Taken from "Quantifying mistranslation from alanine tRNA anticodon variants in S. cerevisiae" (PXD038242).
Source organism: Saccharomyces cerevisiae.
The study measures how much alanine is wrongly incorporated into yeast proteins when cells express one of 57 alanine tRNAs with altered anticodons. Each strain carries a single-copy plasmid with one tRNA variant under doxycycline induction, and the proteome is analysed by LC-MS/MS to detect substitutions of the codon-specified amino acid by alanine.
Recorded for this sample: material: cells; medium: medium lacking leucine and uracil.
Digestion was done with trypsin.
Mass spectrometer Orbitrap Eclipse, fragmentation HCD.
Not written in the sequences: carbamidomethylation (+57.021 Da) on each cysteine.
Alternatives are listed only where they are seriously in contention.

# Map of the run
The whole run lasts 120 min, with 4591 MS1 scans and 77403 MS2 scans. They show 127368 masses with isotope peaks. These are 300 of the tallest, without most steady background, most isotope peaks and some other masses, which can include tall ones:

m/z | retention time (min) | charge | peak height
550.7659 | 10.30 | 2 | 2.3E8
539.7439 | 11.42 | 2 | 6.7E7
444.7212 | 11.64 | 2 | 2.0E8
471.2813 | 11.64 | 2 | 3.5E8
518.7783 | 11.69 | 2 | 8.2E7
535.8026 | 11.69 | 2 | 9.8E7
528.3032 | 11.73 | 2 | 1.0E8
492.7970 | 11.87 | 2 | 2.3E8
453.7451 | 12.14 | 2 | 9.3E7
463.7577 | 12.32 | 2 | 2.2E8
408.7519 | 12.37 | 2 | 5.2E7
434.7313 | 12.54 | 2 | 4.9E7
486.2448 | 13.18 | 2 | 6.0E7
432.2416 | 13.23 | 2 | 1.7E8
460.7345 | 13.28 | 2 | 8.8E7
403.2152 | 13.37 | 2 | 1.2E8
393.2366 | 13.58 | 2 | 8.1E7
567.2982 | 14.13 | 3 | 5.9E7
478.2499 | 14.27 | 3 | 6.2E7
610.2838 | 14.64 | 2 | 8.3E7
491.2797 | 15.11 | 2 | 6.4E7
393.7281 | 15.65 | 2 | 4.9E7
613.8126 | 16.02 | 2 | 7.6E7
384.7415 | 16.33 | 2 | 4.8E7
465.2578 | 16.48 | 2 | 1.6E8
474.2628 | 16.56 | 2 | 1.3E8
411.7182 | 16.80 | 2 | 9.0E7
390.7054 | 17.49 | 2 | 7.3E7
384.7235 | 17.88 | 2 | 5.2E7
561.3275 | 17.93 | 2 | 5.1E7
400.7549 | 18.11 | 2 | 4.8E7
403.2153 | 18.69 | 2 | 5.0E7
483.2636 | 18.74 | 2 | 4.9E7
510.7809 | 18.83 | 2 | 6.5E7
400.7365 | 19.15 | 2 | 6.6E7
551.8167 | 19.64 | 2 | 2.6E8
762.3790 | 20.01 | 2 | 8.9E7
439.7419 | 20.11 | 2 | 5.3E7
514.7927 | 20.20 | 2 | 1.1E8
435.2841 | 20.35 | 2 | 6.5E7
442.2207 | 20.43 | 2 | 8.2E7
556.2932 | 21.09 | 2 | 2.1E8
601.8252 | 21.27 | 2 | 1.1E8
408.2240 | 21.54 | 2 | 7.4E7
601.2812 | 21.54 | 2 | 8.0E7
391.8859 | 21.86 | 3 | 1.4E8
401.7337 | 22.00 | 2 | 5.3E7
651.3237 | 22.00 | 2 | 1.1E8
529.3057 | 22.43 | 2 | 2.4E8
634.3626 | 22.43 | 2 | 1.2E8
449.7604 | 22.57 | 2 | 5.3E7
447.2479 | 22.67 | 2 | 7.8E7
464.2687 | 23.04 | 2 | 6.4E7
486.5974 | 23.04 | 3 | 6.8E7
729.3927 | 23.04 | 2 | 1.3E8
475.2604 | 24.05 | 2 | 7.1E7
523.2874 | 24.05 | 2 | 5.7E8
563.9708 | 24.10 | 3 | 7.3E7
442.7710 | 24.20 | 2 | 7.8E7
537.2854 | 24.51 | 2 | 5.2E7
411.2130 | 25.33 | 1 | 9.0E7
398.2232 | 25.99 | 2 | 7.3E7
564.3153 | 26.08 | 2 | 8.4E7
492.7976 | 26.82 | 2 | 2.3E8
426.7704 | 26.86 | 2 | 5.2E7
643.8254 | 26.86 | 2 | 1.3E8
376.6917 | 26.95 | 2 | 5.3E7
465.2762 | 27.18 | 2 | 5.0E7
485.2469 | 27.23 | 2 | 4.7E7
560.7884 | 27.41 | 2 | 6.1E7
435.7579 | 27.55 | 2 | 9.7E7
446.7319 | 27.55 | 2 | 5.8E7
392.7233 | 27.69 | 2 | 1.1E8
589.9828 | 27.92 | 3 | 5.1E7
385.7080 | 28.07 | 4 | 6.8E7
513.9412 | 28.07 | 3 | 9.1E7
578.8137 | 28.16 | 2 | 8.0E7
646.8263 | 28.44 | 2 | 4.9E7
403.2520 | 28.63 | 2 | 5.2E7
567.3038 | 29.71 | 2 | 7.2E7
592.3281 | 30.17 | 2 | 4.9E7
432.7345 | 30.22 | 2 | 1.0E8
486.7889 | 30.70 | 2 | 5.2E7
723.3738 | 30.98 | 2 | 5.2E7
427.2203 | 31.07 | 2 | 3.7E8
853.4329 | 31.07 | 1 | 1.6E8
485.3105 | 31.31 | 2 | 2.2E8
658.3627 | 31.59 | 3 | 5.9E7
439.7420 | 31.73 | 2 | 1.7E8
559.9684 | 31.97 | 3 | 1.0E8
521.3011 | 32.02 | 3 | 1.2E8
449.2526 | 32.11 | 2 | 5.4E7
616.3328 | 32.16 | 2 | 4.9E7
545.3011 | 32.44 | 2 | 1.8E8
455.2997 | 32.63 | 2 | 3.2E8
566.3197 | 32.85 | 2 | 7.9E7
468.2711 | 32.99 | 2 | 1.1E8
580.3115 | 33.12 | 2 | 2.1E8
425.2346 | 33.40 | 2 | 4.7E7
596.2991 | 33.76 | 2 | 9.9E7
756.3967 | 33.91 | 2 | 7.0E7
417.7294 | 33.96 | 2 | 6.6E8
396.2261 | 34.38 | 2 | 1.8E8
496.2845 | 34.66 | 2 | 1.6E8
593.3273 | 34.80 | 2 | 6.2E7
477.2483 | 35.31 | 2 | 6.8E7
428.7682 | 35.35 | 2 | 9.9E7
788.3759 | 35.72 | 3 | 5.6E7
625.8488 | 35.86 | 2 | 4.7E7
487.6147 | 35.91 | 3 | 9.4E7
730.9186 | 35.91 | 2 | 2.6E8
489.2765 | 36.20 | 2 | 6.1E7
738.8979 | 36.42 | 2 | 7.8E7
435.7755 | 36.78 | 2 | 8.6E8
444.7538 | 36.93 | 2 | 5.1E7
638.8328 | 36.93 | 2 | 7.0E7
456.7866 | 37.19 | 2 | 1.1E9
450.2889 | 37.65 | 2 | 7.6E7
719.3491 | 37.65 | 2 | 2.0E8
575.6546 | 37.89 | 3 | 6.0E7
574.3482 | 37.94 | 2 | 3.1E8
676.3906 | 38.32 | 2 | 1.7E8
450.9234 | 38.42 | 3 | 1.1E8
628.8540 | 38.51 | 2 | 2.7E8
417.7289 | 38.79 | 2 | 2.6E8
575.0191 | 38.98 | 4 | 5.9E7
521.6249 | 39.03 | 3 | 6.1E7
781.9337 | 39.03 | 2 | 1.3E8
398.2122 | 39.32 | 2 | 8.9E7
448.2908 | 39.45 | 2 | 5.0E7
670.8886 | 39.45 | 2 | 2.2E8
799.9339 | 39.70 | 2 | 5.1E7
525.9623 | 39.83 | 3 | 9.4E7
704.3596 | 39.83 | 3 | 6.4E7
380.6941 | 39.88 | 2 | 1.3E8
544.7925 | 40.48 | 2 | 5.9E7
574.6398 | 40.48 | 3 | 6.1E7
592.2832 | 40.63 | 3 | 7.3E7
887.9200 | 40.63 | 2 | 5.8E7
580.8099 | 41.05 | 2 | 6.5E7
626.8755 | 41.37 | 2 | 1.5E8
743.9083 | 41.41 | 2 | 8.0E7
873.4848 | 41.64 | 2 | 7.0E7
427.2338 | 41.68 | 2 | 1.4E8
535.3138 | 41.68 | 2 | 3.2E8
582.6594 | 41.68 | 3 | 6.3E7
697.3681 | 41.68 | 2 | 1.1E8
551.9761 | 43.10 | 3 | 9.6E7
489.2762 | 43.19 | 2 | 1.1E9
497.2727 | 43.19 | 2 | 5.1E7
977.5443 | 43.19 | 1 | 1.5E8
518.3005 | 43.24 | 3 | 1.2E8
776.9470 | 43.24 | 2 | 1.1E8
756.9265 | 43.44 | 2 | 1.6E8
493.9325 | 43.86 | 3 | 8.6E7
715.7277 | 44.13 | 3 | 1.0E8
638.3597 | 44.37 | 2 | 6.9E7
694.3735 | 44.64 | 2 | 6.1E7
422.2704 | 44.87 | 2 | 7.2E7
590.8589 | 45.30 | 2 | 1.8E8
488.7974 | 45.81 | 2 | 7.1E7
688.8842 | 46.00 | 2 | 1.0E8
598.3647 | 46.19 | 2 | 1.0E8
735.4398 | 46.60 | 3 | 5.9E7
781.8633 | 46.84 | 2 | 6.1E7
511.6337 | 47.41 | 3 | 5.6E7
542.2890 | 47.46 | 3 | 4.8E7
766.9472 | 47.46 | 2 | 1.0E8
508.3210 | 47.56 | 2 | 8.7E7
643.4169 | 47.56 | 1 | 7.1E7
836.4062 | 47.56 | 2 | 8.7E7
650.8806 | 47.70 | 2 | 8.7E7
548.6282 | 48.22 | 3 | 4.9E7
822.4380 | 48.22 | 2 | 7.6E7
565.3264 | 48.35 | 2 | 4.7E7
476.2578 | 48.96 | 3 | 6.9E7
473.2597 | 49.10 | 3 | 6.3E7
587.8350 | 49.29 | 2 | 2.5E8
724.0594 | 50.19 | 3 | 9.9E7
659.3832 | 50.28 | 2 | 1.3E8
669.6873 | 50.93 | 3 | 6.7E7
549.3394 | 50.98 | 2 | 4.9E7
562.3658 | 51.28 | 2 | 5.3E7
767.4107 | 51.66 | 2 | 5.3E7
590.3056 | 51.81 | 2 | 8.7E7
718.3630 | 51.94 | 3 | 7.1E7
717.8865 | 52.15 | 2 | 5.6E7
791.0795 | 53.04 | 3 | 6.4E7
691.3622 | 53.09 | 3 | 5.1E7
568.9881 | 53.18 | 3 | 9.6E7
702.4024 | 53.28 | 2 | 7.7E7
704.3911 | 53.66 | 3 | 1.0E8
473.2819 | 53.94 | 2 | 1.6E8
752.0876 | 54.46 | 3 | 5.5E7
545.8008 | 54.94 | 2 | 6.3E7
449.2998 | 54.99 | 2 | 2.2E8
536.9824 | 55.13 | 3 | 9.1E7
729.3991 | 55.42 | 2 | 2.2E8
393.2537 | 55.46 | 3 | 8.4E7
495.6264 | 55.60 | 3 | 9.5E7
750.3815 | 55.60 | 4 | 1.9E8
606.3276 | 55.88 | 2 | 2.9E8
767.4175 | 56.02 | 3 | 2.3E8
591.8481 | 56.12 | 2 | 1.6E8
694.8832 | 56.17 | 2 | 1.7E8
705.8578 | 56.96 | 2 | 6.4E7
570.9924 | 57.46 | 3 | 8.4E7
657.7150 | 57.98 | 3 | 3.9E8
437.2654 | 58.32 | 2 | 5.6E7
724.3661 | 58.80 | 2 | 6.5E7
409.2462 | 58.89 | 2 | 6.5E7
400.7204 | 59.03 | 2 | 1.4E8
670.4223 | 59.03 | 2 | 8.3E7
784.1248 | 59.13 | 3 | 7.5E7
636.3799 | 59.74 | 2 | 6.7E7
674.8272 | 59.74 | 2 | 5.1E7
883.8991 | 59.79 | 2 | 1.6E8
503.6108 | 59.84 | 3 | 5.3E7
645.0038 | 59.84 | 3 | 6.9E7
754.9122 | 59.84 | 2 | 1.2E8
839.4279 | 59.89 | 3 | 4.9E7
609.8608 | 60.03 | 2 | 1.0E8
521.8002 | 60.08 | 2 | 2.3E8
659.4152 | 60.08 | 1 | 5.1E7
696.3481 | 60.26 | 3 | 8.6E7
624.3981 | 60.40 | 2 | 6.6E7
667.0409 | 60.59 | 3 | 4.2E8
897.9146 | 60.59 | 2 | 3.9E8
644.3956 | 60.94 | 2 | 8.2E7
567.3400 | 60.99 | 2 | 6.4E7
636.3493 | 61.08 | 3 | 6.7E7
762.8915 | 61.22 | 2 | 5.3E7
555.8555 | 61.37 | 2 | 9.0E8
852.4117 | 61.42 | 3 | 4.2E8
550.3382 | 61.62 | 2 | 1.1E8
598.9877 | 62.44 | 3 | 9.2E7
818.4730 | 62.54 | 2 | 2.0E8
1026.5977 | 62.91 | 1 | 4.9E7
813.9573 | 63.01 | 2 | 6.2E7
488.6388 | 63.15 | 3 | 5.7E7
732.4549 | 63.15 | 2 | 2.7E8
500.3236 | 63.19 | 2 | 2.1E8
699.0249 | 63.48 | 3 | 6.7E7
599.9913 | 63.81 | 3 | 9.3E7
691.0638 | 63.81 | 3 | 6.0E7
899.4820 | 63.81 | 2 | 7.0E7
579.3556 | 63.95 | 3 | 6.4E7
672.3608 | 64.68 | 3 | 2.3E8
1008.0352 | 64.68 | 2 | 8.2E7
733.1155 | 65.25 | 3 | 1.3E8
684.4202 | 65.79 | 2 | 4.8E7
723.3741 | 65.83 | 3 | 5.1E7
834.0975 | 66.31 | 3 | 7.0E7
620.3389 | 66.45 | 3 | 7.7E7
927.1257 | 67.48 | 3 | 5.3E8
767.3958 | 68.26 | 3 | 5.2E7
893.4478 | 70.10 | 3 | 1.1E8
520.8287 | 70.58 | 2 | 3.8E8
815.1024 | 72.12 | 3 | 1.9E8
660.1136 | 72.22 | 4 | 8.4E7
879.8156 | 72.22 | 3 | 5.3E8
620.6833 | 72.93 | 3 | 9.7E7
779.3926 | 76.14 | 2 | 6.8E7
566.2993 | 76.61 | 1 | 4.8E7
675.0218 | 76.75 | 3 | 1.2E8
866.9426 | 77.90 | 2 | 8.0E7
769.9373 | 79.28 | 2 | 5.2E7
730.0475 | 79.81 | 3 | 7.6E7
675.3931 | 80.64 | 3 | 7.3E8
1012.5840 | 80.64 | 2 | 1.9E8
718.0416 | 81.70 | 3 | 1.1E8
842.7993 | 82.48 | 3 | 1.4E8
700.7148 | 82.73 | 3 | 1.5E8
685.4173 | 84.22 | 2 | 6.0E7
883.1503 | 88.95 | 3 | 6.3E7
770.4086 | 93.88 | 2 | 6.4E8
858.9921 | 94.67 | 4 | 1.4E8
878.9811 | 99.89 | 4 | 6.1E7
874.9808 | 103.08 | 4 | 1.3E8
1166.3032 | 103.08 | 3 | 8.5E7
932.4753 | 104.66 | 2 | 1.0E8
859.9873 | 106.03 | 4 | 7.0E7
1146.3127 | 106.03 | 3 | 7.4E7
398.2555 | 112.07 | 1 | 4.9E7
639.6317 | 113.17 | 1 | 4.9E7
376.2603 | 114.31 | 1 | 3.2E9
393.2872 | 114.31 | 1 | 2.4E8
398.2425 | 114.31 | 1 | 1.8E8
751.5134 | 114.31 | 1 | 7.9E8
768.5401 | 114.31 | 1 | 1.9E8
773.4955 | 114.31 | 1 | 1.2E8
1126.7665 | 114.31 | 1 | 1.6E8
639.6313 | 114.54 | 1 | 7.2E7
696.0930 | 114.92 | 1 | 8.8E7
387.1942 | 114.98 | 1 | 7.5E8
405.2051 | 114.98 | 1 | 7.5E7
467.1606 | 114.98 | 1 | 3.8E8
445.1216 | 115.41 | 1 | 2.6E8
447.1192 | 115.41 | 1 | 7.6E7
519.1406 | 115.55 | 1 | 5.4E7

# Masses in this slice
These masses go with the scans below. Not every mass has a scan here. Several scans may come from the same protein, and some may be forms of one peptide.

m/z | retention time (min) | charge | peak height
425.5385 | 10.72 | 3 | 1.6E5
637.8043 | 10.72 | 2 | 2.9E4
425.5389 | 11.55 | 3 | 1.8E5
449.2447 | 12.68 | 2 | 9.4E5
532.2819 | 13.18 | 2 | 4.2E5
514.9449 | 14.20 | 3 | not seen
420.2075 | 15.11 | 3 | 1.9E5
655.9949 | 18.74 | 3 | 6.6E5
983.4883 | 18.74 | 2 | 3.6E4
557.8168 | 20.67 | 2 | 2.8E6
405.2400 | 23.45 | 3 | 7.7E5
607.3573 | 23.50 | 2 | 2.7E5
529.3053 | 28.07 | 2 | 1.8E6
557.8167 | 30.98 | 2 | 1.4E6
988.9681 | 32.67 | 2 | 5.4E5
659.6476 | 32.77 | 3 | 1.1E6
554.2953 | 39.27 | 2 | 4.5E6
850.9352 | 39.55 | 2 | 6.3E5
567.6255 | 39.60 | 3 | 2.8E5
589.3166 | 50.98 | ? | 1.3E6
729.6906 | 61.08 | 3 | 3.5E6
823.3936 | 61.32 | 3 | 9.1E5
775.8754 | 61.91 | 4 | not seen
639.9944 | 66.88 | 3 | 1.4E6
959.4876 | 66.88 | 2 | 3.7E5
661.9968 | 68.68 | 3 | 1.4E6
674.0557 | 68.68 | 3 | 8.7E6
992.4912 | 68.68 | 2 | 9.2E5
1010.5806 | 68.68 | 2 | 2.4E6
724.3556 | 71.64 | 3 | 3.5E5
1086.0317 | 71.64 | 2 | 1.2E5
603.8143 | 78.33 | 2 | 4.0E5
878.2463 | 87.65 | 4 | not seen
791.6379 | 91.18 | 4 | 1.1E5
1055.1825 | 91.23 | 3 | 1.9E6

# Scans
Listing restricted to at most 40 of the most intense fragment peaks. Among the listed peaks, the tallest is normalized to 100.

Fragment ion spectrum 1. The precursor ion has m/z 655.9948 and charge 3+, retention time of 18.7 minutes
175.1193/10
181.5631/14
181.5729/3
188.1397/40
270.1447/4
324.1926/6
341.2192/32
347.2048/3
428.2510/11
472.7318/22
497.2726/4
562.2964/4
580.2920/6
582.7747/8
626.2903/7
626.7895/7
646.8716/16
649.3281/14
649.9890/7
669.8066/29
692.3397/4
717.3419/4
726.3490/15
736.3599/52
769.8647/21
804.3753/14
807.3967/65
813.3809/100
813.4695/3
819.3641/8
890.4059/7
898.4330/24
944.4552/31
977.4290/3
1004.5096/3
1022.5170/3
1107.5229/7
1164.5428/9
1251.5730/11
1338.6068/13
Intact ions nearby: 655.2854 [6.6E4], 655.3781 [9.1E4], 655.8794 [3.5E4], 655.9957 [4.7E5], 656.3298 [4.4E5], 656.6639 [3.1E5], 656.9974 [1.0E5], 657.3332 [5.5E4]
Possible sequences: {"K(+42.01)K(+42.01)SSISSGYHASSSQATR": 0.90}
Interpreted peaks:
mz,ion
175.1193,y1
324.1926,b2-NH3
341.2192,b2
347.2048,y3
428.2510,b3
472.7318,y9(2+)
497.2726,b4-H2O
562.2964,y5
580.2920,b10(2+)
582.7747,y11(2+)
626.2903,y12(2+)
626.7895,y12(2+) 13C
649.3281,y6
649.9890,precursor-H2O(3+)
669.8066,y13(2+)
717.3419,y14-H2O(2+)
726.3490,y14(2+)
736.3599,y7
769.8647,y15(2+)
804.3753,y16-H2O(2+)
807.3967,y8
813.3809,y16(2+)
898.4330,y17(2+)
944.4552,y9
1004.5096,b9-H2O
1022.5170,b9
1107.5229,y10
1164.5428,y11
1251.5730,y12
1338.6068,y13

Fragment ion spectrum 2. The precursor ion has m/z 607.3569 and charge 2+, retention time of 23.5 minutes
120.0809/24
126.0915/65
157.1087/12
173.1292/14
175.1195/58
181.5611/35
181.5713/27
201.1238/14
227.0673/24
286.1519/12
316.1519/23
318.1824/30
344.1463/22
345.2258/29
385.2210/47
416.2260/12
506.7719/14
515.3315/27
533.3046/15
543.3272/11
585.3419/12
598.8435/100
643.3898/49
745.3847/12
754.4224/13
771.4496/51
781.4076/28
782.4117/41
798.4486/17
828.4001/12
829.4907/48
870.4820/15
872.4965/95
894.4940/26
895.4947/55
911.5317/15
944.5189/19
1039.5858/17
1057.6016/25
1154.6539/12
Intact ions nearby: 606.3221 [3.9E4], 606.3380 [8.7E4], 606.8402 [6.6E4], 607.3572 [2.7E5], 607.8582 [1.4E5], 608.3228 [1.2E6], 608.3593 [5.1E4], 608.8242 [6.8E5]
Possible sequences: {"RIDAATK(+42.01)IQR": 0.99}
Interpreted peaks:
mz,ion
126.0915,immonium K(ac)-NH3
157.1087,y1-H2O
175.1195,y1
286.1519,y2-NH3
385.2210,b3
598.8435,precursor-NH3(2+)
798.4486,b7
829.4907,y7
911.5317,b8
944.5189,y8
1039.5858,b9
1057.6016,y9

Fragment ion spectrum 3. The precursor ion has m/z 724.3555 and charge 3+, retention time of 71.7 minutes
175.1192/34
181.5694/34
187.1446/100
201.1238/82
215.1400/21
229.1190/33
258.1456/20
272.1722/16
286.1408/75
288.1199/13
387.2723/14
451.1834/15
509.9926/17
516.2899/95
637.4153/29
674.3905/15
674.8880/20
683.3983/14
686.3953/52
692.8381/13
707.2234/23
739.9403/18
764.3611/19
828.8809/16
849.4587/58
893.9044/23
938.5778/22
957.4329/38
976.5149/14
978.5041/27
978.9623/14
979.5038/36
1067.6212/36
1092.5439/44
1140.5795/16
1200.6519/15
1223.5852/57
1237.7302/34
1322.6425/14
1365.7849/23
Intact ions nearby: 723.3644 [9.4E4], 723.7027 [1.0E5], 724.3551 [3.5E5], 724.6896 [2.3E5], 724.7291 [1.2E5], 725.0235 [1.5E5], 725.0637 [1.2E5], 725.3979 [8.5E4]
Possible sequences: {"DLGIYTDAVMNEYK(+42.01)GK(+42.01)NR": 0.90}
Interpreted peaks:
mz,ion
175.1192,y1
201.1238,a2
229.1190,b2
258.1456,a3
286.1408,b3
288.1199,int. TDA
451.1834,int. YTDA
516.2899,y4
686.3953,y5
849.4587,y6
978.5041,y7
1092.5439,y8
1223.5852,y9
1322.6425,y10

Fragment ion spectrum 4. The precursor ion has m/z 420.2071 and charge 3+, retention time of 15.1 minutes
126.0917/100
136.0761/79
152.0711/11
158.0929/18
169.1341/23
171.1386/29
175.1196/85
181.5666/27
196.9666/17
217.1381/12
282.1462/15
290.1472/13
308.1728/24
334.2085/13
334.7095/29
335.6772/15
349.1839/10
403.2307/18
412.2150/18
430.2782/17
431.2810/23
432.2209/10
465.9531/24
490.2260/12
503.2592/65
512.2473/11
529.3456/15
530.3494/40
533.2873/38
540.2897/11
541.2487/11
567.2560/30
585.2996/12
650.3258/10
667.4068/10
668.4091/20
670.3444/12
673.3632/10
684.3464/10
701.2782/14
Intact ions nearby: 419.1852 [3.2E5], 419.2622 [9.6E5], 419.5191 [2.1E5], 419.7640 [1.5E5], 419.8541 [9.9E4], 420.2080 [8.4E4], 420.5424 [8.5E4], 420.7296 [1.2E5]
Possible sequences: {"IMETNHGMK(+42.01)R": 0.90}
Interpreted peaks:
mz,ion
126.0917,immonium K(ac)-NH3
158.0929,y1-NH3
175.1196,y1
217.1381,a2
335.6772,y5(2+)
533.2873,y4
670.3444,y5

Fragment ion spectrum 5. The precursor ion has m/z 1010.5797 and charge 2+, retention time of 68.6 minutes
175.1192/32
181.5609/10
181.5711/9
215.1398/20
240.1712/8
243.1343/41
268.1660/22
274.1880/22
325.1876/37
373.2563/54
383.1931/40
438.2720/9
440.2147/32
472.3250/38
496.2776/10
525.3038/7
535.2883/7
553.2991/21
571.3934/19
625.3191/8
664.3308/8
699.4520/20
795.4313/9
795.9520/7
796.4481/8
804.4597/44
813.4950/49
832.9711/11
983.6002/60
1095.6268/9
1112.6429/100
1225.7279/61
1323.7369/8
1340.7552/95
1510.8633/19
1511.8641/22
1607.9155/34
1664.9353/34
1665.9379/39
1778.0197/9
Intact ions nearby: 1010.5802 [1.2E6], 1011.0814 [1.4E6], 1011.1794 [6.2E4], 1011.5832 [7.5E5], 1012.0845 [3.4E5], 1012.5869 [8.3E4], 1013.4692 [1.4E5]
Possible sequences: {"IELGPK(+42.01)DIEK(+42.01)NQVVVVR": 0.90}
Interpreted peaks:
mz,ion
175.1192,y1
215.1398,a2
240.1712,int. PK(+42.01)-CO
243.1343,b2
268.1660,int. PK(+42.01)
274.1880,y2
325.1876,int. GPK(+42.01)
373.2563,y3
383.1931,int. PK(+42.01)D
438.2720,int. LGPK(+42.01)
440.2147,int. GPK(+42.01)D
472.3250,y4
496.2776,int. PK(+42.01)DI
571.3934,y5
625.3191,int. PK(+42.01)DIE
699.4520,y6
795.4313,b7
795.9520,y13-NH3(2+)
796.4481,y13-NH3(2+) 13C
804.4597,y13(2+)
813.4950,y7
832.9711,y14(2+)
983.6002,y8
1095.6268,y9-NH3
1112.6429,y9
1225.7279,y10
1323.7369,y11-NH3
1340.7552,y11
1510.8633,y12
1511.8641,y12 13C
1607.9155,y13
1664.9353,y14
1665.9379,y14 13C
1778.0197,y15

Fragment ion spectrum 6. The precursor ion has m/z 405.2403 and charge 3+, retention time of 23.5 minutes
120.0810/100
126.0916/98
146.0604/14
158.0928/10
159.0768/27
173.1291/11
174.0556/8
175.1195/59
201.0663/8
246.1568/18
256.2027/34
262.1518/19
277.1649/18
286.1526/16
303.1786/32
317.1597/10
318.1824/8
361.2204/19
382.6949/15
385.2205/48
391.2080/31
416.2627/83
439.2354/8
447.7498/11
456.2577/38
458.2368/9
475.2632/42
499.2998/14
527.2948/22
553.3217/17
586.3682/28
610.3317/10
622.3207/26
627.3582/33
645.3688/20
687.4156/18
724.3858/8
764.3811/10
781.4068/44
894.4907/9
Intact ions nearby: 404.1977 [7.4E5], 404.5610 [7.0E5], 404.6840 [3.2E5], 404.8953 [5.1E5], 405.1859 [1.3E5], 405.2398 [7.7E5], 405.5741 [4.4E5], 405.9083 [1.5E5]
Possible sequences: {"RIDAATK(+42.01)IQR": 0.99}
Interpreted peaks:
mz,ion
126.0916,immonium K(ac)-NH3
158.0928,y1-NH3
175.1195,y1
286.1526,y2-NH3
303.1786,y2
385.2205,b3
416.2627,y3
439.2354,b4-NH3
456.2577,b4
499.2998,a5
527.2948,b5
586.3682,y4
610.3317,b6-H2O
687.4156,y5

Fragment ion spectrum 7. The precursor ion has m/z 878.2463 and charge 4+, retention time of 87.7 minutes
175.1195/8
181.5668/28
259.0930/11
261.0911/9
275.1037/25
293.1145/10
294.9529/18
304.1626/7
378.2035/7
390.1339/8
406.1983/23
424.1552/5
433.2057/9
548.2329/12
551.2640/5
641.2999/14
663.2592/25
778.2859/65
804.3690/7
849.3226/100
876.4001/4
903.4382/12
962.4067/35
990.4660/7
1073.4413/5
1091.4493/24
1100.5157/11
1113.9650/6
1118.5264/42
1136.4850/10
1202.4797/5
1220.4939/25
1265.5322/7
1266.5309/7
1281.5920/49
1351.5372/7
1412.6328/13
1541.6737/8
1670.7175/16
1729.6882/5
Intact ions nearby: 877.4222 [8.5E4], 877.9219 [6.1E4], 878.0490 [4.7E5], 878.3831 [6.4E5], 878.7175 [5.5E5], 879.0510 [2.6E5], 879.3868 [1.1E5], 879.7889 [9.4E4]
Possible sequences: unassigned

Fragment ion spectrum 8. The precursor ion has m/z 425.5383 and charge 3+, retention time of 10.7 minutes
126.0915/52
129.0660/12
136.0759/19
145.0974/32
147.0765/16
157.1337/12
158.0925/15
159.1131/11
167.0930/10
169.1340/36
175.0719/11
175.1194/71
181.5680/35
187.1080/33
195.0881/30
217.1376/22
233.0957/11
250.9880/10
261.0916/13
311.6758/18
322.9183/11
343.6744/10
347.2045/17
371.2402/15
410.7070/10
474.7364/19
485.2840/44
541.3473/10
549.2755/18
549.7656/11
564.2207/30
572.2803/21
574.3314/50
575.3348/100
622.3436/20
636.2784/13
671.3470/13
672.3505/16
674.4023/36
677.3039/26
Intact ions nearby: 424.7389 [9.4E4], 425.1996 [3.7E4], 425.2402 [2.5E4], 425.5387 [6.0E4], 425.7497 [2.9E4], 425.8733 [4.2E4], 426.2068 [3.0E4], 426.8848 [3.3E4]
Relative to scan 4, this peptide measures about 15.99 Da heavier. The peaks in common include that scan's y1. Moved by the same mass, divided by the ion's charge: scan 4's y4 to 549.2755, y5(2+) to 343.6744.
Possible sequences: {"IMETNHGM(+15.99)K(+42.01)R": 0.90}
Interpreted peaks:
mz,ion
126.0915,immonium K(ac)-NH3
158.0925,y1-NH3
175.1194,y1
217.1376,a2
311.6758,y5-CH4SO(2+)
343.6744,y5(2+)
485.2840,y4-CH4SO
549.2755,y4
622.3436,y5-CH4SO

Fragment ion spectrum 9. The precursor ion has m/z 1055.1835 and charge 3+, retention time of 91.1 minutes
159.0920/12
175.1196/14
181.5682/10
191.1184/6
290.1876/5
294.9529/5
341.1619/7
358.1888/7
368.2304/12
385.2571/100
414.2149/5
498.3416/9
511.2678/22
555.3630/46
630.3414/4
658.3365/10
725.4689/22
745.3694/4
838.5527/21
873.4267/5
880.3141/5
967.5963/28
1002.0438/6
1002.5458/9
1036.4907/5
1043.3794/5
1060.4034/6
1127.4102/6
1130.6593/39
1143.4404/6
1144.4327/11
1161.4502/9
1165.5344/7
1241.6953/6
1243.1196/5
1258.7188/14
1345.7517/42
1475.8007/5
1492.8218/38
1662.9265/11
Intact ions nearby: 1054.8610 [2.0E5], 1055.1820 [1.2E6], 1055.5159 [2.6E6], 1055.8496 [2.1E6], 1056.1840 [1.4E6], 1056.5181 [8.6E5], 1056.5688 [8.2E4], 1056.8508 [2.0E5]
Possible sequences: {"AFGDYNDNYTPGWK(+42.01)FSQYELK(+42.01)GIPIR": 0.90}
Interpreted peaks:
mz,ion
159.0920,immonium W
175.1196,y1
191.1184,a2
341.1619,int. PGW
368.2304,y3-NH3
385.2571,y3
414.2149,int. GWK(+42.01)
498.3416,y4
511.2678,int. PGWK(+42.01)
555.3630,y5
658.3365,int. PGWK(+42.01)F
725.4689,y6
745.3694,int. PGWK(+42.01)FS
838.5527,y7
880.3141,b8-NH3
967.5963,y8
1002.0438,y16(2+)
1002.5458,y16(2+) 13C
1043.3794,b9-NH3
1060.4034,b9
1130.6593,y9
1143.4404,b10-H2O
1144.4327,b10-NH3
1161.4502,b10
1241.6953,y10-NH3
1258.7188,y10
1345.7517,y11
1475.8007,y12-NH3
1492.8218,y12
1662.9265,y13

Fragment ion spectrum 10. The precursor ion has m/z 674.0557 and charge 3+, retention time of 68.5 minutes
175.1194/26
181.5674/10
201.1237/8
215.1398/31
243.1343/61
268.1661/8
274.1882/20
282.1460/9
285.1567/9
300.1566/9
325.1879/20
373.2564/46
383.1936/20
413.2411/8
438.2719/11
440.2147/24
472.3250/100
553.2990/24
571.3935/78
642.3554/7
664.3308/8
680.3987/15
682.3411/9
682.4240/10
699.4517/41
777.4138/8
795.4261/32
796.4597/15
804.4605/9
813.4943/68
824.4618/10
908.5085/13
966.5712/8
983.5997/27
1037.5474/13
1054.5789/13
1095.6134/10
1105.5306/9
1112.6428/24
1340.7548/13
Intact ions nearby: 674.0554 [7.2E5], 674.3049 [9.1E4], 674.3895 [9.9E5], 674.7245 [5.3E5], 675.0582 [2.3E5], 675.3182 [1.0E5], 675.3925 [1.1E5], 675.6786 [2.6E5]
The same neutral mass as scan 5, at another charge and at about the same time. Shared peaks include scan 5's y4, y5, y6, y7, y8, y9, y11 and y13(2+).
Possible sequences: {"IELGPK(+42.01)DIEK(+42.01)NQVVVVR": 0.90}
Interpreted peaks:
mz,ion
175.1194,y1
215.1398,a2
243.1343,b2
268.1661,int. PK(+42.01)
274.1882,y2
282.1460,int. EK(+42.01)-H2O
285.1567,int. K(+42.01)N
300.1566,int. EK(+42.01)
325.1879,int. GPK(+42.01)
373.2564,y3
383.1936,int. PK(+42.01)D
413.2411,b4
438.2719,int. LGPK(+42.01)
440.2147,int. GPK(+42.01)D
472.3250,y4
571.3935,y5
680.3987,b6
682.4240,y6-NH3
699.4517,y6
777.4138,b7-H2O
795.4261,b7
804.4605,y13(2+)
813.4943,y7
908.5085,b8
966.5712,y8-NH3
983.5997,y8
1037.5474,b9
1095.6134,y9-NH3
1112.6428,y9
1340.7548,y11

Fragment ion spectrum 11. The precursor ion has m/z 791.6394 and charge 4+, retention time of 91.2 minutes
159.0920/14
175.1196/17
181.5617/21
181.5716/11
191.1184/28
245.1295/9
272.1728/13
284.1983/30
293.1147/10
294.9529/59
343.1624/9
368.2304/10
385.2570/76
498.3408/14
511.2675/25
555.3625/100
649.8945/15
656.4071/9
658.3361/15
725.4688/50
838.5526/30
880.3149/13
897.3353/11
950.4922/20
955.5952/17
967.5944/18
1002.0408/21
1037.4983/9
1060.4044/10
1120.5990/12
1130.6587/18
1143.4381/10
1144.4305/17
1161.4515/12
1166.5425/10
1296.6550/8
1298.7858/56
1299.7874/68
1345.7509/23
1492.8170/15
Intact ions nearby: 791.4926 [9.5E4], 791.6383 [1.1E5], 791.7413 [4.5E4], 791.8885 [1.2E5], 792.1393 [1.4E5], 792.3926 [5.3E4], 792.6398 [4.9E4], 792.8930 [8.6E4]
Same neutral mass as scan 9, in a different charge state and at about the same time. The peaks in common include scan 9's y5, y6, y7, y8, y9, y11, y12 and y16(2+).
Possible sequences: {"AFGDYNDNYTPGWK(+42.01)FSQYELK(+42.01)GIPIR": 0.90}
Interpreted peaks:
mz,ion
159.0920,immonium W
175.1196,y1
191.1184,a2
284.1983,int. LK(+42.01)
293.1147,int. YE
368.2304,y3-NH3
385.2570,y3
498.3408,y4
511.2675,int. PGWK(+42.01)
555.3625,y5
658.3361,int. PGWK(+42.01)F
725.4688,y6
838.5526,y7
880.3149,b8-NH3
897.3353,b8
967.5944,y8
1002.0408,y16(2+)
1060.4044,b9
1130.6587,y9
1143.4381,b10-H2O
1144.4305,b10-NH3
1161.4515,b10
1296.6550,y21-H2O(2+)
1345.7509,y11
1492.8170,y12

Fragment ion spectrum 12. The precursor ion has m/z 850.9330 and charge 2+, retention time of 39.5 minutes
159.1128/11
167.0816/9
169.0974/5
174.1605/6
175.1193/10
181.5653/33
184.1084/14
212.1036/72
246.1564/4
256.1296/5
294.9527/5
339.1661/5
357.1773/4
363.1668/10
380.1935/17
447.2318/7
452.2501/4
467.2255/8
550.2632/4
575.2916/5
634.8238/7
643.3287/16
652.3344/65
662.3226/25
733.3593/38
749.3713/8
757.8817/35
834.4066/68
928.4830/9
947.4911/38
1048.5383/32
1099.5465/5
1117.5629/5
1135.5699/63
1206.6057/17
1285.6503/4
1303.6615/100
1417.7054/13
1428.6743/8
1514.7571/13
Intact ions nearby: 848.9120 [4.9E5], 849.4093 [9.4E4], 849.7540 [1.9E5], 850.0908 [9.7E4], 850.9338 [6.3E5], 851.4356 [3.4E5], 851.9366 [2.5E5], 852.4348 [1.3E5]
Possible sequences: {"SVPNPASTLTASQSNAR": 0.99}
Interpreted peaks:
mz,ion
159.1128,a2
169.0974,b2-H2O
175.1193,y1
184.1084,int. PN-CO
212.1036,int. PN
246.1564,y2
256.1296,int. PAS
357.1773,int. PAST
380.1935,b4-H2O
447.2318,y4
467.2255,int. PNPAS
575.2916,y5
643.3287,y13-H2O(2+)
652.3344,y13(2+)
662.3226,y6
733.3593,y7
749.3713,y15-NH3(2+)
757.8817,y15(2+)
834.4066,y8
947.4911,y9
1048.5383,y10
1117.5629,y11-H2O
1135.5699,y11
1206.6057,y12
1285.6503,y13-H2O
1303.6615,y13
1417.7054,y14
1514.7571,y15

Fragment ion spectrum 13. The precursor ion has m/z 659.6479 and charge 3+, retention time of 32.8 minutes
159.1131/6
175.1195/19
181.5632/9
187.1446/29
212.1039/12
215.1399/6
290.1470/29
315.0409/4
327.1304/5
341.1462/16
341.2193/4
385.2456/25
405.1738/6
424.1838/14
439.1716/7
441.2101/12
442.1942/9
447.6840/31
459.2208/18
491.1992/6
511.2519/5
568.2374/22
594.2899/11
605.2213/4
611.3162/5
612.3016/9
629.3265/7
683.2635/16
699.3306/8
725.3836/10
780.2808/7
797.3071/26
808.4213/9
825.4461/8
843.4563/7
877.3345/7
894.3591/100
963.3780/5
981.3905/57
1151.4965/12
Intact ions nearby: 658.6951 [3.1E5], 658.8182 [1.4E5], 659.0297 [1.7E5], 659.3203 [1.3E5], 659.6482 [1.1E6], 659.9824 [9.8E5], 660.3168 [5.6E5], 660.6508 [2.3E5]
Possible sequences: {"TIK(+42.01)PNETK(+42.01)SPNDYDDR": 0.90}
Interpreted peaks:
mz,ion
175.1195,y1
187.1446,a2
212.1039,int. PN
215.1399,b2
290.1470,y2
327.1304,int. PND
341.1462,int. PNE
385.2456,b3
405.1738,y3
439.1716,y7-NH3(2+)
442.1942,int. PNET
447.6840,y7(2+)
491.1992,y8(2+)
511.2519,int. K(+42.01)PNE
568.2374,y4
605.2213,int. PNDYD
612.3016,int. PNETK(+42.01)
683.2635,y5
699.3306,int. PNETK(+42.01)S
725.3836,b6
780.2808,y6-NH3
797.3071,y6
808.4213,b7-H2O
877.3345,y7-NH3
894.3591,y7
963.3780,y8-H2O
981.3905,y8
1151.4965,y9

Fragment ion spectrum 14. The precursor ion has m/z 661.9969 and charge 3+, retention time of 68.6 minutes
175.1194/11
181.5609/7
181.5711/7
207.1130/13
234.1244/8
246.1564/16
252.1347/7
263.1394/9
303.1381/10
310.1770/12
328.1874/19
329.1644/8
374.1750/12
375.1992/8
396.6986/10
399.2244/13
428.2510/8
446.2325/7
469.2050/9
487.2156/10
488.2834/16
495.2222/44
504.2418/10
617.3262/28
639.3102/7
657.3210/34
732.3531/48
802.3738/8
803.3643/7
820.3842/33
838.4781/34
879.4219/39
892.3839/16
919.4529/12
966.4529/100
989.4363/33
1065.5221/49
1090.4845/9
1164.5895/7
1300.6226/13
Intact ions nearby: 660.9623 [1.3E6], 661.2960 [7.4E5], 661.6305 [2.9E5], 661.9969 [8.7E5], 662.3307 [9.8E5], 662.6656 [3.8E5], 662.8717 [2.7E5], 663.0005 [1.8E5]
Possible sequences: {"NDSK(+42.01)K(+42.01)YVVSFDELEAR": 0.85}
Interpreted peaks:
mz,ion
175.1194,y1
246.1564,y2
263.1394,int. YV
329.1644,b5(2+)
375.1992,y3
428.2510,int. SK(+42.01)K(+42.01)
469.2050,b4-H2O
487.2156,b4
488.2834,y4
617.3262,y5
639.3102,b5-H2O
657.3210,b5
732.3531,y6
802.3738,b6-H2O
803.3643,b6-NH3
820.3842,b6
879.4219,y7
919.4529,b7
966.4529,y8
1065.5221,y9
1164.5895,y10

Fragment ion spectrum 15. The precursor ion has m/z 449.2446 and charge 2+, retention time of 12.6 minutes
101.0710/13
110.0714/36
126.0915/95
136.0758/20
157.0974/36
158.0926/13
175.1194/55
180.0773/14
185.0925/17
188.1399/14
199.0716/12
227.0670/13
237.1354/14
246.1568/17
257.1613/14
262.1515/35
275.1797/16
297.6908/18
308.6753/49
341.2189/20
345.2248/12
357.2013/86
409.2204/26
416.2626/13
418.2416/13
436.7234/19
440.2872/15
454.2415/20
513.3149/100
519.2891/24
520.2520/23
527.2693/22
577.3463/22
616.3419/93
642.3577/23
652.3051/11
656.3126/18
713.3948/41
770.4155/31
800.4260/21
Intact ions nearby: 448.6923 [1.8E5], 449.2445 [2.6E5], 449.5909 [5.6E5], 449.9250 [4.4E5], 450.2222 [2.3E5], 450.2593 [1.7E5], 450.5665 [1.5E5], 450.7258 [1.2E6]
Possible sequences: {"PSPPTAATR": 0.99}
Interpreted peaks:
mz,ion
157.0974,a2
158.0926,y1-NH3
175.1194,y1
185.0925,b2
308.6753,y6(2+)
357.2013,y7(2+)
418.2416,y4
519.2891,y5
616.3419,y6
713.3948,y7
800.4260,y8

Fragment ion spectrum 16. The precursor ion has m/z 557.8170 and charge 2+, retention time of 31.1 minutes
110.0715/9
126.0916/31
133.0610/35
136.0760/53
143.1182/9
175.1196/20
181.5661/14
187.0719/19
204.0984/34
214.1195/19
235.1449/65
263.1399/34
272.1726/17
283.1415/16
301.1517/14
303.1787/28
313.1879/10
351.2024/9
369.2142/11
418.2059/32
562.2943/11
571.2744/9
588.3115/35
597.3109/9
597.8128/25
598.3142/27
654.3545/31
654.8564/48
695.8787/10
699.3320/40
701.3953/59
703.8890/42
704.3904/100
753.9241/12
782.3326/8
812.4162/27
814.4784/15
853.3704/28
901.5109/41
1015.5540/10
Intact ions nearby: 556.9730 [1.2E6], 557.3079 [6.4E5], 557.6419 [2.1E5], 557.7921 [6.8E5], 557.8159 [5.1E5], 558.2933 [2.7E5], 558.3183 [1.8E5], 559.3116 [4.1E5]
Possible sequences: {"VVSQIK(+42.01)NER": 0.99}
Interpreted peaks:
mz,ion
126.0916,immonium K(ac)-NH3
143.1182,immonium K(ac)
175.1196,y1
351.2024,y5(2+)
418.2059,y3
588.3115,y4
701.3953,y5
1015.5540,y8

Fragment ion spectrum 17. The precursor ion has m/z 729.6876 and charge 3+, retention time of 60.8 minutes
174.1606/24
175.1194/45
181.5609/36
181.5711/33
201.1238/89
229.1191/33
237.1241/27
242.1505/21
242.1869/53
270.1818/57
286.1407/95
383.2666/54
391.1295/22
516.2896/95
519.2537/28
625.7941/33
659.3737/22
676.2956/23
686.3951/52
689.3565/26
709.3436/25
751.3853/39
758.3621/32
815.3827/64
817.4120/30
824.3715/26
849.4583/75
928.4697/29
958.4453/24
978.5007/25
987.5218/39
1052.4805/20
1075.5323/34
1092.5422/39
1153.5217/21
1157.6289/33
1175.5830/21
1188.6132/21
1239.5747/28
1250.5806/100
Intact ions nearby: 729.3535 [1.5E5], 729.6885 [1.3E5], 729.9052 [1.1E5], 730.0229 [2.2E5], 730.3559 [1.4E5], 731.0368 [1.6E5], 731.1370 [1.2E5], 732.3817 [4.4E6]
Compared with scan 3, this peptide measures about 16.00 Da heavier. Recurring here: scan 3's b2, b3, y1, y4, y5, y6, y7 and y8. Shifted by that mass: scan 3's y9 to 1239.5747.
Possible sequences: {"DLGIYTDAVM(+15.99)NEYK(+42.01)GK(+42.01)NR": 0.90}
Interpreted peaks:
mz,ion
175.1194,y1
201.1238,a2
229.1191,b2
286.1407,b3
391.1295,int. M(+15.99)NE
516.2896,y4
686.3951,y5
849.4583,y6
978.5007,y7
1092.5422,y8
1175.5830,y9-CH4SO
1239.5747,y9

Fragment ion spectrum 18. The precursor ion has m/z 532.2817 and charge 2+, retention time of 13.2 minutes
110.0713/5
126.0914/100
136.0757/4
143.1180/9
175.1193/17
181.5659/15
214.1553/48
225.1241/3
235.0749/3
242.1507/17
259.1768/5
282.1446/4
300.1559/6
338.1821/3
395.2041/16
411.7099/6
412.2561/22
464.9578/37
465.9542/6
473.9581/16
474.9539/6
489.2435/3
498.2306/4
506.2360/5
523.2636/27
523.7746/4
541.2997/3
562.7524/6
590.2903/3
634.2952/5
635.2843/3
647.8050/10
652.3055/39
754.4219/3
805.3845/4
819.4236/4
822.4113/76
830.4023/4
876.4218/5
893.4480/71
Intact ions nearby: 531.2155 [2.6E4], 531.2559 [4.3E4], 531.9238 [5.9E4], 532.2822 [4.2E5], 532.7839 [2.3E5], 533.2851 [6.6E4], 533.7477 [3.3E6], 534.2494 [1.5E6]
Possible sequences: {"K(+42.01)AK(+42.01)EQGYR": 0.90}
Interpreted peaks:
mz,ion
126.0914,immonium K(ac)-NH3
136.0757,immonium Y
143.1180,a1
175.1193,y1
214.1553,a2
225.1241,b2-NH3
242.1507,b2
282.1446,int. K(+42.01)E-H2O
300.1559,int. K(+42.01)E
338.1821,y2
395.2041,y3
411.7099,y6(2+)
412.2561,b3
506.2360,y4-NH3
523.2636,y4
541.2997,b4
634.2952,y5-H2O
635.2843,y5-NH3
652.3055,y5
805.3845,y6-NH3
822.4113,y6
876.4218,y7-NH3
893.4480,y7

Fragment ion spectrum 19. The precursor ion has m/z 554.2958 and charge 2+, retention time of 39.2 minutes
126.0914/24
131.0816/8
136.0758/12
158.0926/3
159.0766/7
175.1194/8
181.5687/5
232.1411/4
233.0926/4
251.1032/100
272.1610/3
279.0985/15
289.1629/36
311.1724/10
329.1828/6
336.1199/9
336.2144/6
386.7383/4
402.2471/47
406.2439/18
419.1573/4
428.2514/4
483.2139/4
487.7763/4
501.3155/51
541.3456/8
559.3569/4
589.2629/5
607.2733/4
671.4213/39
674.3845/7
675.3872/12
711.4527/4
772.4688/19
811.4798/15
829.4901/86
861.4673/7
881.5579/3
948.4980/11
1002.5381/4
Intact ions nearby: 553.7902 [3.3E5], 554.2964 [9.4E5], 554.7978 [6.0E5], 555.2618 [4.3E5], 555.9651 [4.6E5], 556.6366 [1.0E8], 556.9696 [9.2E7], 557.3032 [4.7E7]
Possible sequences: {"DYGTK(+42.01)VLGGR": 0.99}
Interpreted peaks:
mz,ion
126.0914,immonium K(ac)-NH3
131.0816,int. GT-CO
136.0758,immonium Y
158.0926,y1-NH3
159.0766,int. GT
175.1194,y1
232.1411,y2
251.1032,a2
272.1610,int. TK(+42.01)
279.0985,b2
289.1629,y3
311.1724,int. GTK(+42.01)-H2O
329.1828,int. GTK(+42.01)
336.1199,b3
336.2144,y6(2+)
386.7383,y7(2+)
402.2471,y4
406.2439,y8-H2O(2+)
419.1573,b4-H2O
428.2514,int. GTK(+42.01)V
487.7763,y9-H2O(2+)
501.3155,y5
589.2629,b5-H2O
607.2733,b5
671.4213,y6
772.4688,y7
811.4798,y8-H2O
829.4901,y8

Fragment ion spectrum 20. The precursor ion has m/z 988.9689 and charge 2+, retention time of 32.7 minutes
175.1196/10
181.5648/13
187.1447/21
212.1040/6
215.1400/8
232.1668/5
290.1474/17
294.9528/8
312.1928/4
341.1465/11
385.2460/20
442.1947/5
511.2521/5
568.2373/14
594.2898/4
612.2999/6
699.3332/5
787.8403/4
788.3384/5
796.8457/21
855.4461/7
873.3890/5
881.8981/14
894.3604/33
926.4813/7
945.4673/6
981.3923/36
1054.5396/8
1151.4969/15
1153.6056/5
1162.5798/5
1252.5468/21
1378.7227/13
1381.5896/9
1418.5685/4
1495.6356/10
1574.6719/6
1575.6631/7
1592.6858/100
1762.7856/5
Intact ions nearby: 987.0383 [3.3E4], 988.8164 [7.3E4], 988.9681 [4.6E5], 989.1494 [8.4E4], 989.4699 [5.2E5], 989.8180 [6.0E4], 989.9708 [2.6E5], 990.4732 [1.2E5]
The same neutral mass as scan 13, at another charge and at about the same time. The peaks in common include that scan's b2, b3, y1, y2, y4, y7, y8 and y9.
Possible sequences: {"TIK(+42.01)PNETK(+42.01)SPNDYDDR": 0.90}
Interpreted peaks:
mz,ion
175.1196,y1
187.1447,a2
212.1040,int. PN
215.1400,b2
290.1474,y2
341.1465,int. PNE
385.2460,b3
442.1947,int. PNET
511.2521,int. K(+42.01)PNE
568.2373,y4
612.2999,int. PNETK(+42.01)
699.3332,int. PNETK(+42.01)S
787.8403,y13-H2O(2+)
788.3384,y13-NH3(2+)
796.8457,y13(2+)
873.3890,y14-NH3(2+)
881.8981,y14(2+)
894.3604,y7
981.3923,y8
1151.4969,y9
1252.5468,y10
1381.5896,y11
1495.6356,y12
1574.6719,y13-H2O
1575.6631,y13-NH3
1592.6858,y13
1762.7856,y14

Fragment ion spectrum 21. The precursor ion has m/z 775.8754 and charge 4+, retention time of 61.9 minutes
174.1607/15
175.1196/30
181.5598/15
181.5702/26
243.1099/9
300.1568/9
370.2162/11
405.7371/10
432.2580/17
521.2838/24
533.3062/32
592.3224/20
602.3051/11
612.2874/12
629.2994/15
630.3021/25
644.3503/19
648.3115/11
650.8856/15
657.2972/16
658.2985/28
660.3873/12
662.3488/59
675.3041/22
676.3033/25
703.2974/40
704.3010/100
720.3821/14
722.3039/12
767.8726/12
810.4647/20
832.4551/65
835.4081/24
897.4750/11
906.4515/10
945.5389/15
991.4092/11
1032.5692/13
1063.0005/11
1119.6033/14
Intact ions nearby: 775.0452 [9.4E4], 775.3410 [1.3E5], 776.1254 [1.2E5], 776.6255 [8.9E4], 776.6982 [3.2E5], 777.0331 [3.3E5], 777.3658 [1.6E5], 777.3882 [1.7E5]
Possible sequences: {"RPPGIFAAMNDSVATAHADSNAADQAFAQR": 0.90}
Interpreted peaks:
mz,ion
175.1196,y1
370.2162,b7(2+)
405.7371,b8(2+)
521.2838,y4
592.3224,y5
720.3821,y6
810.4647,b8
835.4081,y7
906.4515,y8

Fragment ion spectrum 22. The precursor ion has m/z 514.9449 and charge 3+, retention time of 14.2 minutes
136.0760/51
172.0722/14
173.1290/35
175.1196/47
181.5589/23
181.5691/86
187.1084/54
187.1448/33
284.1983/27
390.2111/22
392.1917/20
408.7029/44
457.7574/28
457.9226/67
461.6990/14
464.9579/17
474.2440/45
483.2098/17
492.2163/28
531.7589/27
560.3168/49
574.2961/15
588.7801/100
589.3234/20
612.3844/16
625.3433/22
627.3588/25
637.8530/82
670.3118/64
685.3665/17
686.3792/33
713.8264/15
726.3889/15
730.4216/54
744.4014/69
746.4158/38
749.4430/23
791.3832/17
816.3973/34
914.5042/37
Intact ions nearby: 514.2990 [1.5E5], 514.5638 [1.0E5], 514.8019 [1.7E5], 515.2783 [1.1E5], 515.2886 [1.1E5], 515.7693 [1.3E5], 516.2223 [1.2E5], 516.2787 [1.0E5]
Possible sequences: {"GNPPNSQVHK(+42.01)K(+42.01)PR": 0.85}
Interpreted peaks:
mz,ion
172.0722,b2
175.1196,y1
457.9226,y11(3+)
589.3234,y9(2+)
612.3844,y4
637.8530,y10(2+)
686.3792,y11(2+)
749.4430,y5

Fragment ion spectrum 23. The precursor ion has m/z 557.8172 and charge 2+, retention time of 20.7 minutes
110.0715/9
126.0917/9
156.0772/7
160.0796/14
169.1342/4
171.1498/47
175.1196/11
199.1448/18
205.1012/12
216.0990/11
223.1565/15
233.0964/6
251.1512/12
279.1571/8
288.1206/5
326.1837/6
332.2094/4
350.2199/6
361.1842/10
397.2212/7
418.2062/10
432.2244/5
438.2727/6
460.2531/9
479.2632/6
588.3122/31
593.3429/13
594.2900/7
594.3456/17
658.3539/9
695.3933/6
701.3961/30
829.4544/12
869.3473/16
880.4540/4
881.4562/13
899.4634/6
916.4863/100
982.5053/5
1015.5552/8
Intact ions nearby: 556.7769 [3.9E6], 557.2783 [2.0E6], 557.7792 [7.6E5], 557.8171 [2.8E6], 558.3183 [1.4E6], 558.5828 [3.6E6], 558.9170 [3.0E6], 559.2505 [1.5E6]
Same precursor as scan 16, but 10 min earlier. The peaks in common include that scan's y1, y3, y4, y5 and y8.
Possible sequences: {"VVSQIK(+42.01)NER": 0.99}
Interpreted peaks:
mz,ion
126.0917,immonium K(ac)-NH3
171.1498,a2
175.1196,y1
199.1448,b2
216.0990,int. SQ
418.2062,y3
588.3122,y4
701.3961,y5
829.4544,y6
899.4634,y7-NH3
916.4863,y7
1015.5552,y8

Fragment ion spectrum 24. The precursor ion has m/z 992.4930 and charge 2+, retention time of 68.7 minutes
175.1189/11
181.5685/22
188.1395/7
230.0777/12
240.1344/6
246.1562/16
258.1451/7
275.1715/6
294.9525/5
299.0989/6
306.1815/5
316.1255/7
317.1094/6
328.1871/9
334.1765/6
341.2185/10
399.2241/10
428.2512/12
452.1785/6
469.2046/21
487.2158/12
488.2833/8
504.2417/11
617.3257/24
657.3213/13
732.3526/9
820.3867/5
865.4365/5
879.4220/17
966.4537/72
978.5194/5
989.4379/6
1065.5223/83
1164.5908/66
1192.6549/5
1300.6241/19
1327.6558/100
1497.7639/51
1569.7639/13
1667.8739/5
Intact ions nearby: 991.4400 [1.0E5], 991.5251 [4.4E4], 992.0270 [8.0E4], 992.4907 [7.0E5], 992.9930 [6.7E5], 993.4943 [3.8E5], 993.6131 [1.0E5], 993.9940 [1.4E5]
The same neutral mass as scan 14, at another charge and at about the same time. Recurring here: scan 14's y2, y4, y5, y6, y7, y8, y9 and y10.
Possible sequences: {"NDSK(+42.01)K(+42.01)YVVSFDELEAR": 0.90}
Interpreted peaks:
mz,ion
175.1189,y1
230.0777,b2
240.1344,int. SK(+42.01)-H2O
246.1562,y2
258.1451,int. SK(+42.01)
299.0989,b3-H2O
306.1815,int. K(+42.01)Y-CO
317.1094,b3
334.1765,int. K(+42.01)Y
341.2185,int. K(+42.01)K(+42.01)
428.2512,int. SK(+42.01)K(+42.01)
469.2046,b4-H2O
487.2158,b4
488.2833,y4
617.3257,y5
657.3213,b5
732.3526,y6
820.3867,b6
879.4220,y7
966.4537,y8
1065.5223,y9
1164.5908,y10
1327.6558,y11
1497.7639,y12
1667.8739,y13

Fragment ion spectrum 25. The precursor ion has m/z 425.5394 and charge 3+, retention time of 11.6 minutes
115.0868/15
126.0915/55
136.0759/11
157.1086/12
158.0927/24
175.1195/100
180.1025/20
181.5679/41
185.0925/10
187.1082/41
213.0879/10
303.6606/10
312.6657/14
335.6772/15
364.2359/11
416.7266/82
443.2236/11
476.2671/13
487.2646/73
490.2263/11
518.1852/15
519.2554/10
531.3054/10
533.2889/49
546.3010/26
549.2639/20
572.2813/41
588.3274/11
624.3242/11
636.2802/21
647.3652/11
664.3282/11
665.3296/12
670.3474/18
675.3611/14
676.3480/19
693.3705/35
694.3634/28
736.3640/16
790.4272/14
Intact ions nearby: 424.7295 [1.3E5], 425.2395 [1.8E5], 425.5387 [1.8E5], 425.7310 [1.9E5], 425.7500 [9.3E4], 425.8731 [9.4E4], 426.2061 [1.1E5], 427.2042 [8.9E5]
Against scan 4, this peptide measures about 16.00 Da heavier. The peaks in common include that scan's y1, y4, y5 and y5(2+).
Possible sequences: {"IM(+15.99)ETNHGMK(+42.01)R": 0.99}
Interpreted peaks:
mz,ion
126.0915,immonium K(ac)-NH3
157.1086,y1-H2O
158.0927,y1-NH3
175.1195,y1
335.6772,y5(2+)
443.2236,y7(2+)
476.2671,y3
533.2889,y4
670.3474,y5

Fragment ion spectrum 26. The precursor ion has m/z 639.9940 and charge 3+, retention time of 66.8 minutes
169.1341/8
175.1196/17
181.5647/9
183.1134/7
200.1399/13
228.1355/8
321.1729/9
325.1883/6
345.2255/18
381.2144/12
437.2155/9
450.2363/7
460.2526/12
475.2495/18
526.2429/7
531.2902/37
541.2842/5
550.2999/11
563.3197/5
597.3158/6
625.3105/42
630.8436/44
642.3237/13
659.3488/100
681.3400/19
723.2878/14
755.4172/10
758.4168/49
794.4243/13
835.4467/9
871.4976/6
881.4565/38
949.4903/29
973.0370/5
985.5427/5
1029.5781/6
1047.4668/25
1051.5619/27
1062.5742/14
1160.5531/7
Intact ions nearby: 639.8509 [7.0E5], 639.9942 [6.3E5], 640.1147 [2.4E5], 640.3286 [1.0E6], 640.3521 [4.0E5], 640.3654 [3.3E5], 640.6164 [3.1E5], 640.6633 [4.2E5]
Possible sequences: {"GS(+79.97)VYHVPLNIVQADAVR": 0.95}
Interpreted peaks:
mz,ion
175.1196,y1
200.1399,int. LN-CO
228.1355,int. LN
321.1729,y6-H2O(2+)
325.1883,int. PLN
345.2255,y3
460.2526,y4
475.2495,b9-H3PO4(2+)
526.2429,b5-H3PO4
531.2902,y5
625.3105,b6-H3PO4
642.3237,y6-NH3
659.3488,y6
723.2878,b6
758.4168,y7
835.4467,b8-H3PO4
871.4976,y8
949.4903,b9-H3PO4
985.5427,y9
1047.4668,b9
1062.5742,b10-H3PO4
1160.5531,b10

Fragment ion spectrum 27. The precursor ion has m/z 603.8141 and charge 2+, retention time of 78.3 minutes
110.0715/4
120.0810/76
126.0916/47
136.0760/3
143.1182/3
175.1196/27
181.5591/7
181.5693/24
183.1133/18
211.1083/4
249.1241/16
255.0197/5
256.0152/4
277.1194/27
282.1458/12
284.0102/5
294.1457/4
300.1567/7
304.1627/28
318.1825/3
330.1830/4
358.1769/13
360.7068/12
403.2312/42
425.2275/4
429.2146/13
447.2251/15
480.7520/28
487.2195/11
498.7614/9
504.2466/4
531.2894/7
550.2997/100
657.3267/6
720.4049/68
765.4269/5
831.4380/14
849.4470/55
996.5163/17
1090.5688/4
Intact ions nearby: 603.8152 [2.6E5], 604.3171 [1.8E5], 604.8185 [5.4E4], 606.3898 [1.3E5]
Possible sequences: {"(-17.03)-QVFEK(+42.01)FVER": 0.99}
Interpreted peaks:
mz,ion
120.0810,immonium F
126.0916,immonium K(ac)-NH3
143.1182,immonium K(ac)
175.1196,y1
183.1133,a2
211.1083,b2
249.1241,int. FE-CO
277.1194,int. FE
282.1458,int. EK(+42.01)-H2O
300.1567,int. EK(+42.01)
304.1627,y2
318.1825,int. K(+42.01)F
330.1830,a3
358.1769,b3
360.7068,y5(2+)
403.2312,y3
425.2275,y6(2+)
429.2146,int. FEK(+42.01)-H2O
447.2251,int. FEK(+42.01)
487.2195,b4
498.7614,y7(2+)
550.2997,y4
657.3267,b5
720.4049,y5
831.4380,y6-H2O
849.4470,y6
996.5163,y7

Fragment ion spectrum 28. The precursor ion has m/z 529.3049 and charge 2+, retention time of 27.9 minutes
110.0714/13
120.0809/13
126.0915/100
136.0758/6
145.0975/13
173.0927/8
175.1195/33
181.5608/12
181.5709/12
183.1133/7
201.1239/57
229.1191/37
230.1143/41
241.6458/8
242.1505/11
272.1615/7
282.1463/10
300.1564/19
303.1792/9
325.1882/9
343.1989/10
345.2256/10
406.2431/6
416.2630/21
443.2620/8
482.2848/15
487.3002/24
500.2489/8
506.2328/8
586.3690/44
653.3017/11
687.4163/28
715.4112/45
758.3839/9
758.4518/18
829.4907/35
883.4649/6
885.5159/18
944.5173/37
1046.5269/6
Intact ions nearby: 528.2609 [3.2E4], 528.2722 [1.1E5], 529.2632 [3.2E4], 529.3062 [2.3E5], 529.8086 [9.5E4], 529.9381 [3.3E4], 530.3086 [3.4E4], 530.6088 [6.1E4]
Compared with scan 6, this peptide measures about 156.10 Da lighter. Recurring here: that scan's y1, y2, y3, y4 and y5. Shifted by that mass: scan 6's b3 to 229.1191 (b2 here), b4 to 300.1564 (b3 here).
Possible sequences: {"IDAATK(+42.01)IQR": 0.99}
Interpreted peaks:
mz,ion
126.0915,immonium K(ac)-NH3
145.0975,int. AT-CO
173.0927,int. AT
175.1195,y1
201.1239,a2
229.1191,b2
242.1505,int. IQ
272.1615,a3
282.1463,b3-H2O
300.1564,b3
303.1792,y2
325.1882,int. ATK(+42.01)-H2O
343.1989,int. ATK(+42.01)
406.2431,y7-H2O(2+)
416.2630,y3
586.3690,y4
687.4163,y5
758.4518,y6
829.4907,y7
944.5173,y8

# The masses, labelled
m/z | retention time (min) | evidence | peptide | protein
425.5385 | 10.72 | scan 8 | IMETNHGM(+15.99)K(+42.01)R | MYO5
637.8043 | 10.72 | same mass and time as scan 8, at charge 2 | IMETNHGM(+15.99)K(+42.01)R | MYO5
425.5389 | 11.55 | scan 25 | IM(+15.99)ETNHGMK(+42.01)R | MYO5
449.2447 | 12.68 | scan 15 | PSPPTAATR | MYO5
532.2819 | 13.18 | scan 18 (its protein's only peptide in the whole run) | K(+42.01)AK(+42.01)EQGYR | TRM7 (rests on one peptide)
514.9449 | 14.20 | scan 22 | GNPPNSQVHK(+42.01)K(+42.01)PR | MYO5
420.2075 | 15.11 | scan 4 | IMETNHGMK(+42.01)R | MYO5
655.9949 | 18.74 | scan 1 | K(+42.01)K(+42.01)SSISSGYHASSSQATR | MYO5
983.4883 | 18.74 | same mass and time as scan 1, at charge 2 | K(+42.01)K(+42.01)SSISSGYHASSSQATR | MYO5
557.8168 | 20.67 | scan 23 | VVSQIK(+42.01)NER | MYO5 (or a close relative)
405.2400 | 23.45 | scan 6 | RIDAATK(+42.01)IQR | MYO5
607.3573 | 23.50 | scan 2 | RIDAATK(+42.01)IQR | MYO5
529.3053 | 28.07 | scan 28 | IDAATK(+42.01)IQR | MYO5
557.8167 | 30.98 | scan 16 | VVSQIK(+42.01)NER | MYO5 (or a close relative)
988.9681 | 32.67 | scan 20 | TIK(+42.01)PNETK(+42.01)SPNDYDDR | MYO5
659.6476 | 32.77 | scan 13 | TIK(+42.01)PNETK(+42.01)SPNDYDDR | MYO5
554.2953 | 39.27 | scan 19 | DYGTK(+42.01)VLGGR | MYO5
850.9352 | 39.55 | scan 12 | SVPNPASTLTASQSNAR | MYO5
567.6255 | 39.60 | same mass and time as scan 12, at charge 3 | SVPNPASTLTASQSNAR | MYO5
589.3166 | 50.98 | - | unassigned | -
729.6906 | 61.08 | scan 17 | DLGIYTDAVM(+15.99)NEYK(+42.01)GK(+42.01)NR | MYO5
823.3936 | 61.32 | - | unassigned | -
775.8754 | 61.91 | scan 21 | RPPGIFAAMNDSVATAHADSNAADQAFAQR | MYO5
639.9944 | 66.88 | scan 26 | GS(+79.97)VYHVPLNIVQADAVR | MYO5
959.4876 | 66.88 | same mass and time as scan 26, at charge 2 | GS(+79.97)VYHVPLNIVQADAVR | MYO5
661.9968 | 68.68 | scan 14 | NDSK(+42.01)K(+42.01)YVVSFDELEAR | YHR020W
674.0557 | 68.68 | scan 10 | IELGPK(+42.01)DIEK(+42.01)NQVVVVR | YHR020W
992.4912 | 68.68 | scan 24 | NDSK(+42.01)K(+42.01)YVVSFDELEAR | YHR020W
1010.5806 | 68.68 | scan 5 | IELGPK(+42.01)DIEK(+42.01)NQVVVVR | YHR020W
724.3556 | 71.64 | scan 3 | DLGIYTDAVMNEYK(+42.01)GK(+42.01)NR | MYO5
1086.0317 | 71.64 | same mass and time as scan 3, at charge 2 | DLGIYTDAVMNEYK(+42.01)GK(+42.01)NR | MYO5
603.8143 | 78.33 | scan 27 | (-17.03)-QVFEK(+42.01)FVER | MYO5
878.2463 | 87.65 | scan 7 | unassigned | -
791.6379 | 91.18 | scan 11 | AFGDYNDNYTPGWK(+42.01)FSQYELK(+42.01)GIPIR | YHR020W
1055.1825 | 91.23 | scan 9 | AFGDYNDNYTPGWK(+42.01)FSQYELK(+42.01)GIPIR | YHR020W

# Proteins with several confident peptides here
- Scans 1, 2, 3, 4, 6, 8, 12, 13, 15, 16, 17, 19, 20, 21, 22, 23, 25, 26, 27 and 28: 14 peptides of Myosin-5 (MYO5, Q04439). These scans cover residues 81-98, 217-225, 346-372, 475-504, 605-620, 646-654, 736-745, 761-770, 958-988 and 1027-1052 of its 1219 residues. 1 of the peptides could also come from a close relative.
- Scans 5, 9, 10, 11, 14 and 24: 3 peptides of Putative proline--tRNA ligase YHR020W (YHR020W, P38708). These scans cover residues 513-555 and 557-572 of its 688 residues.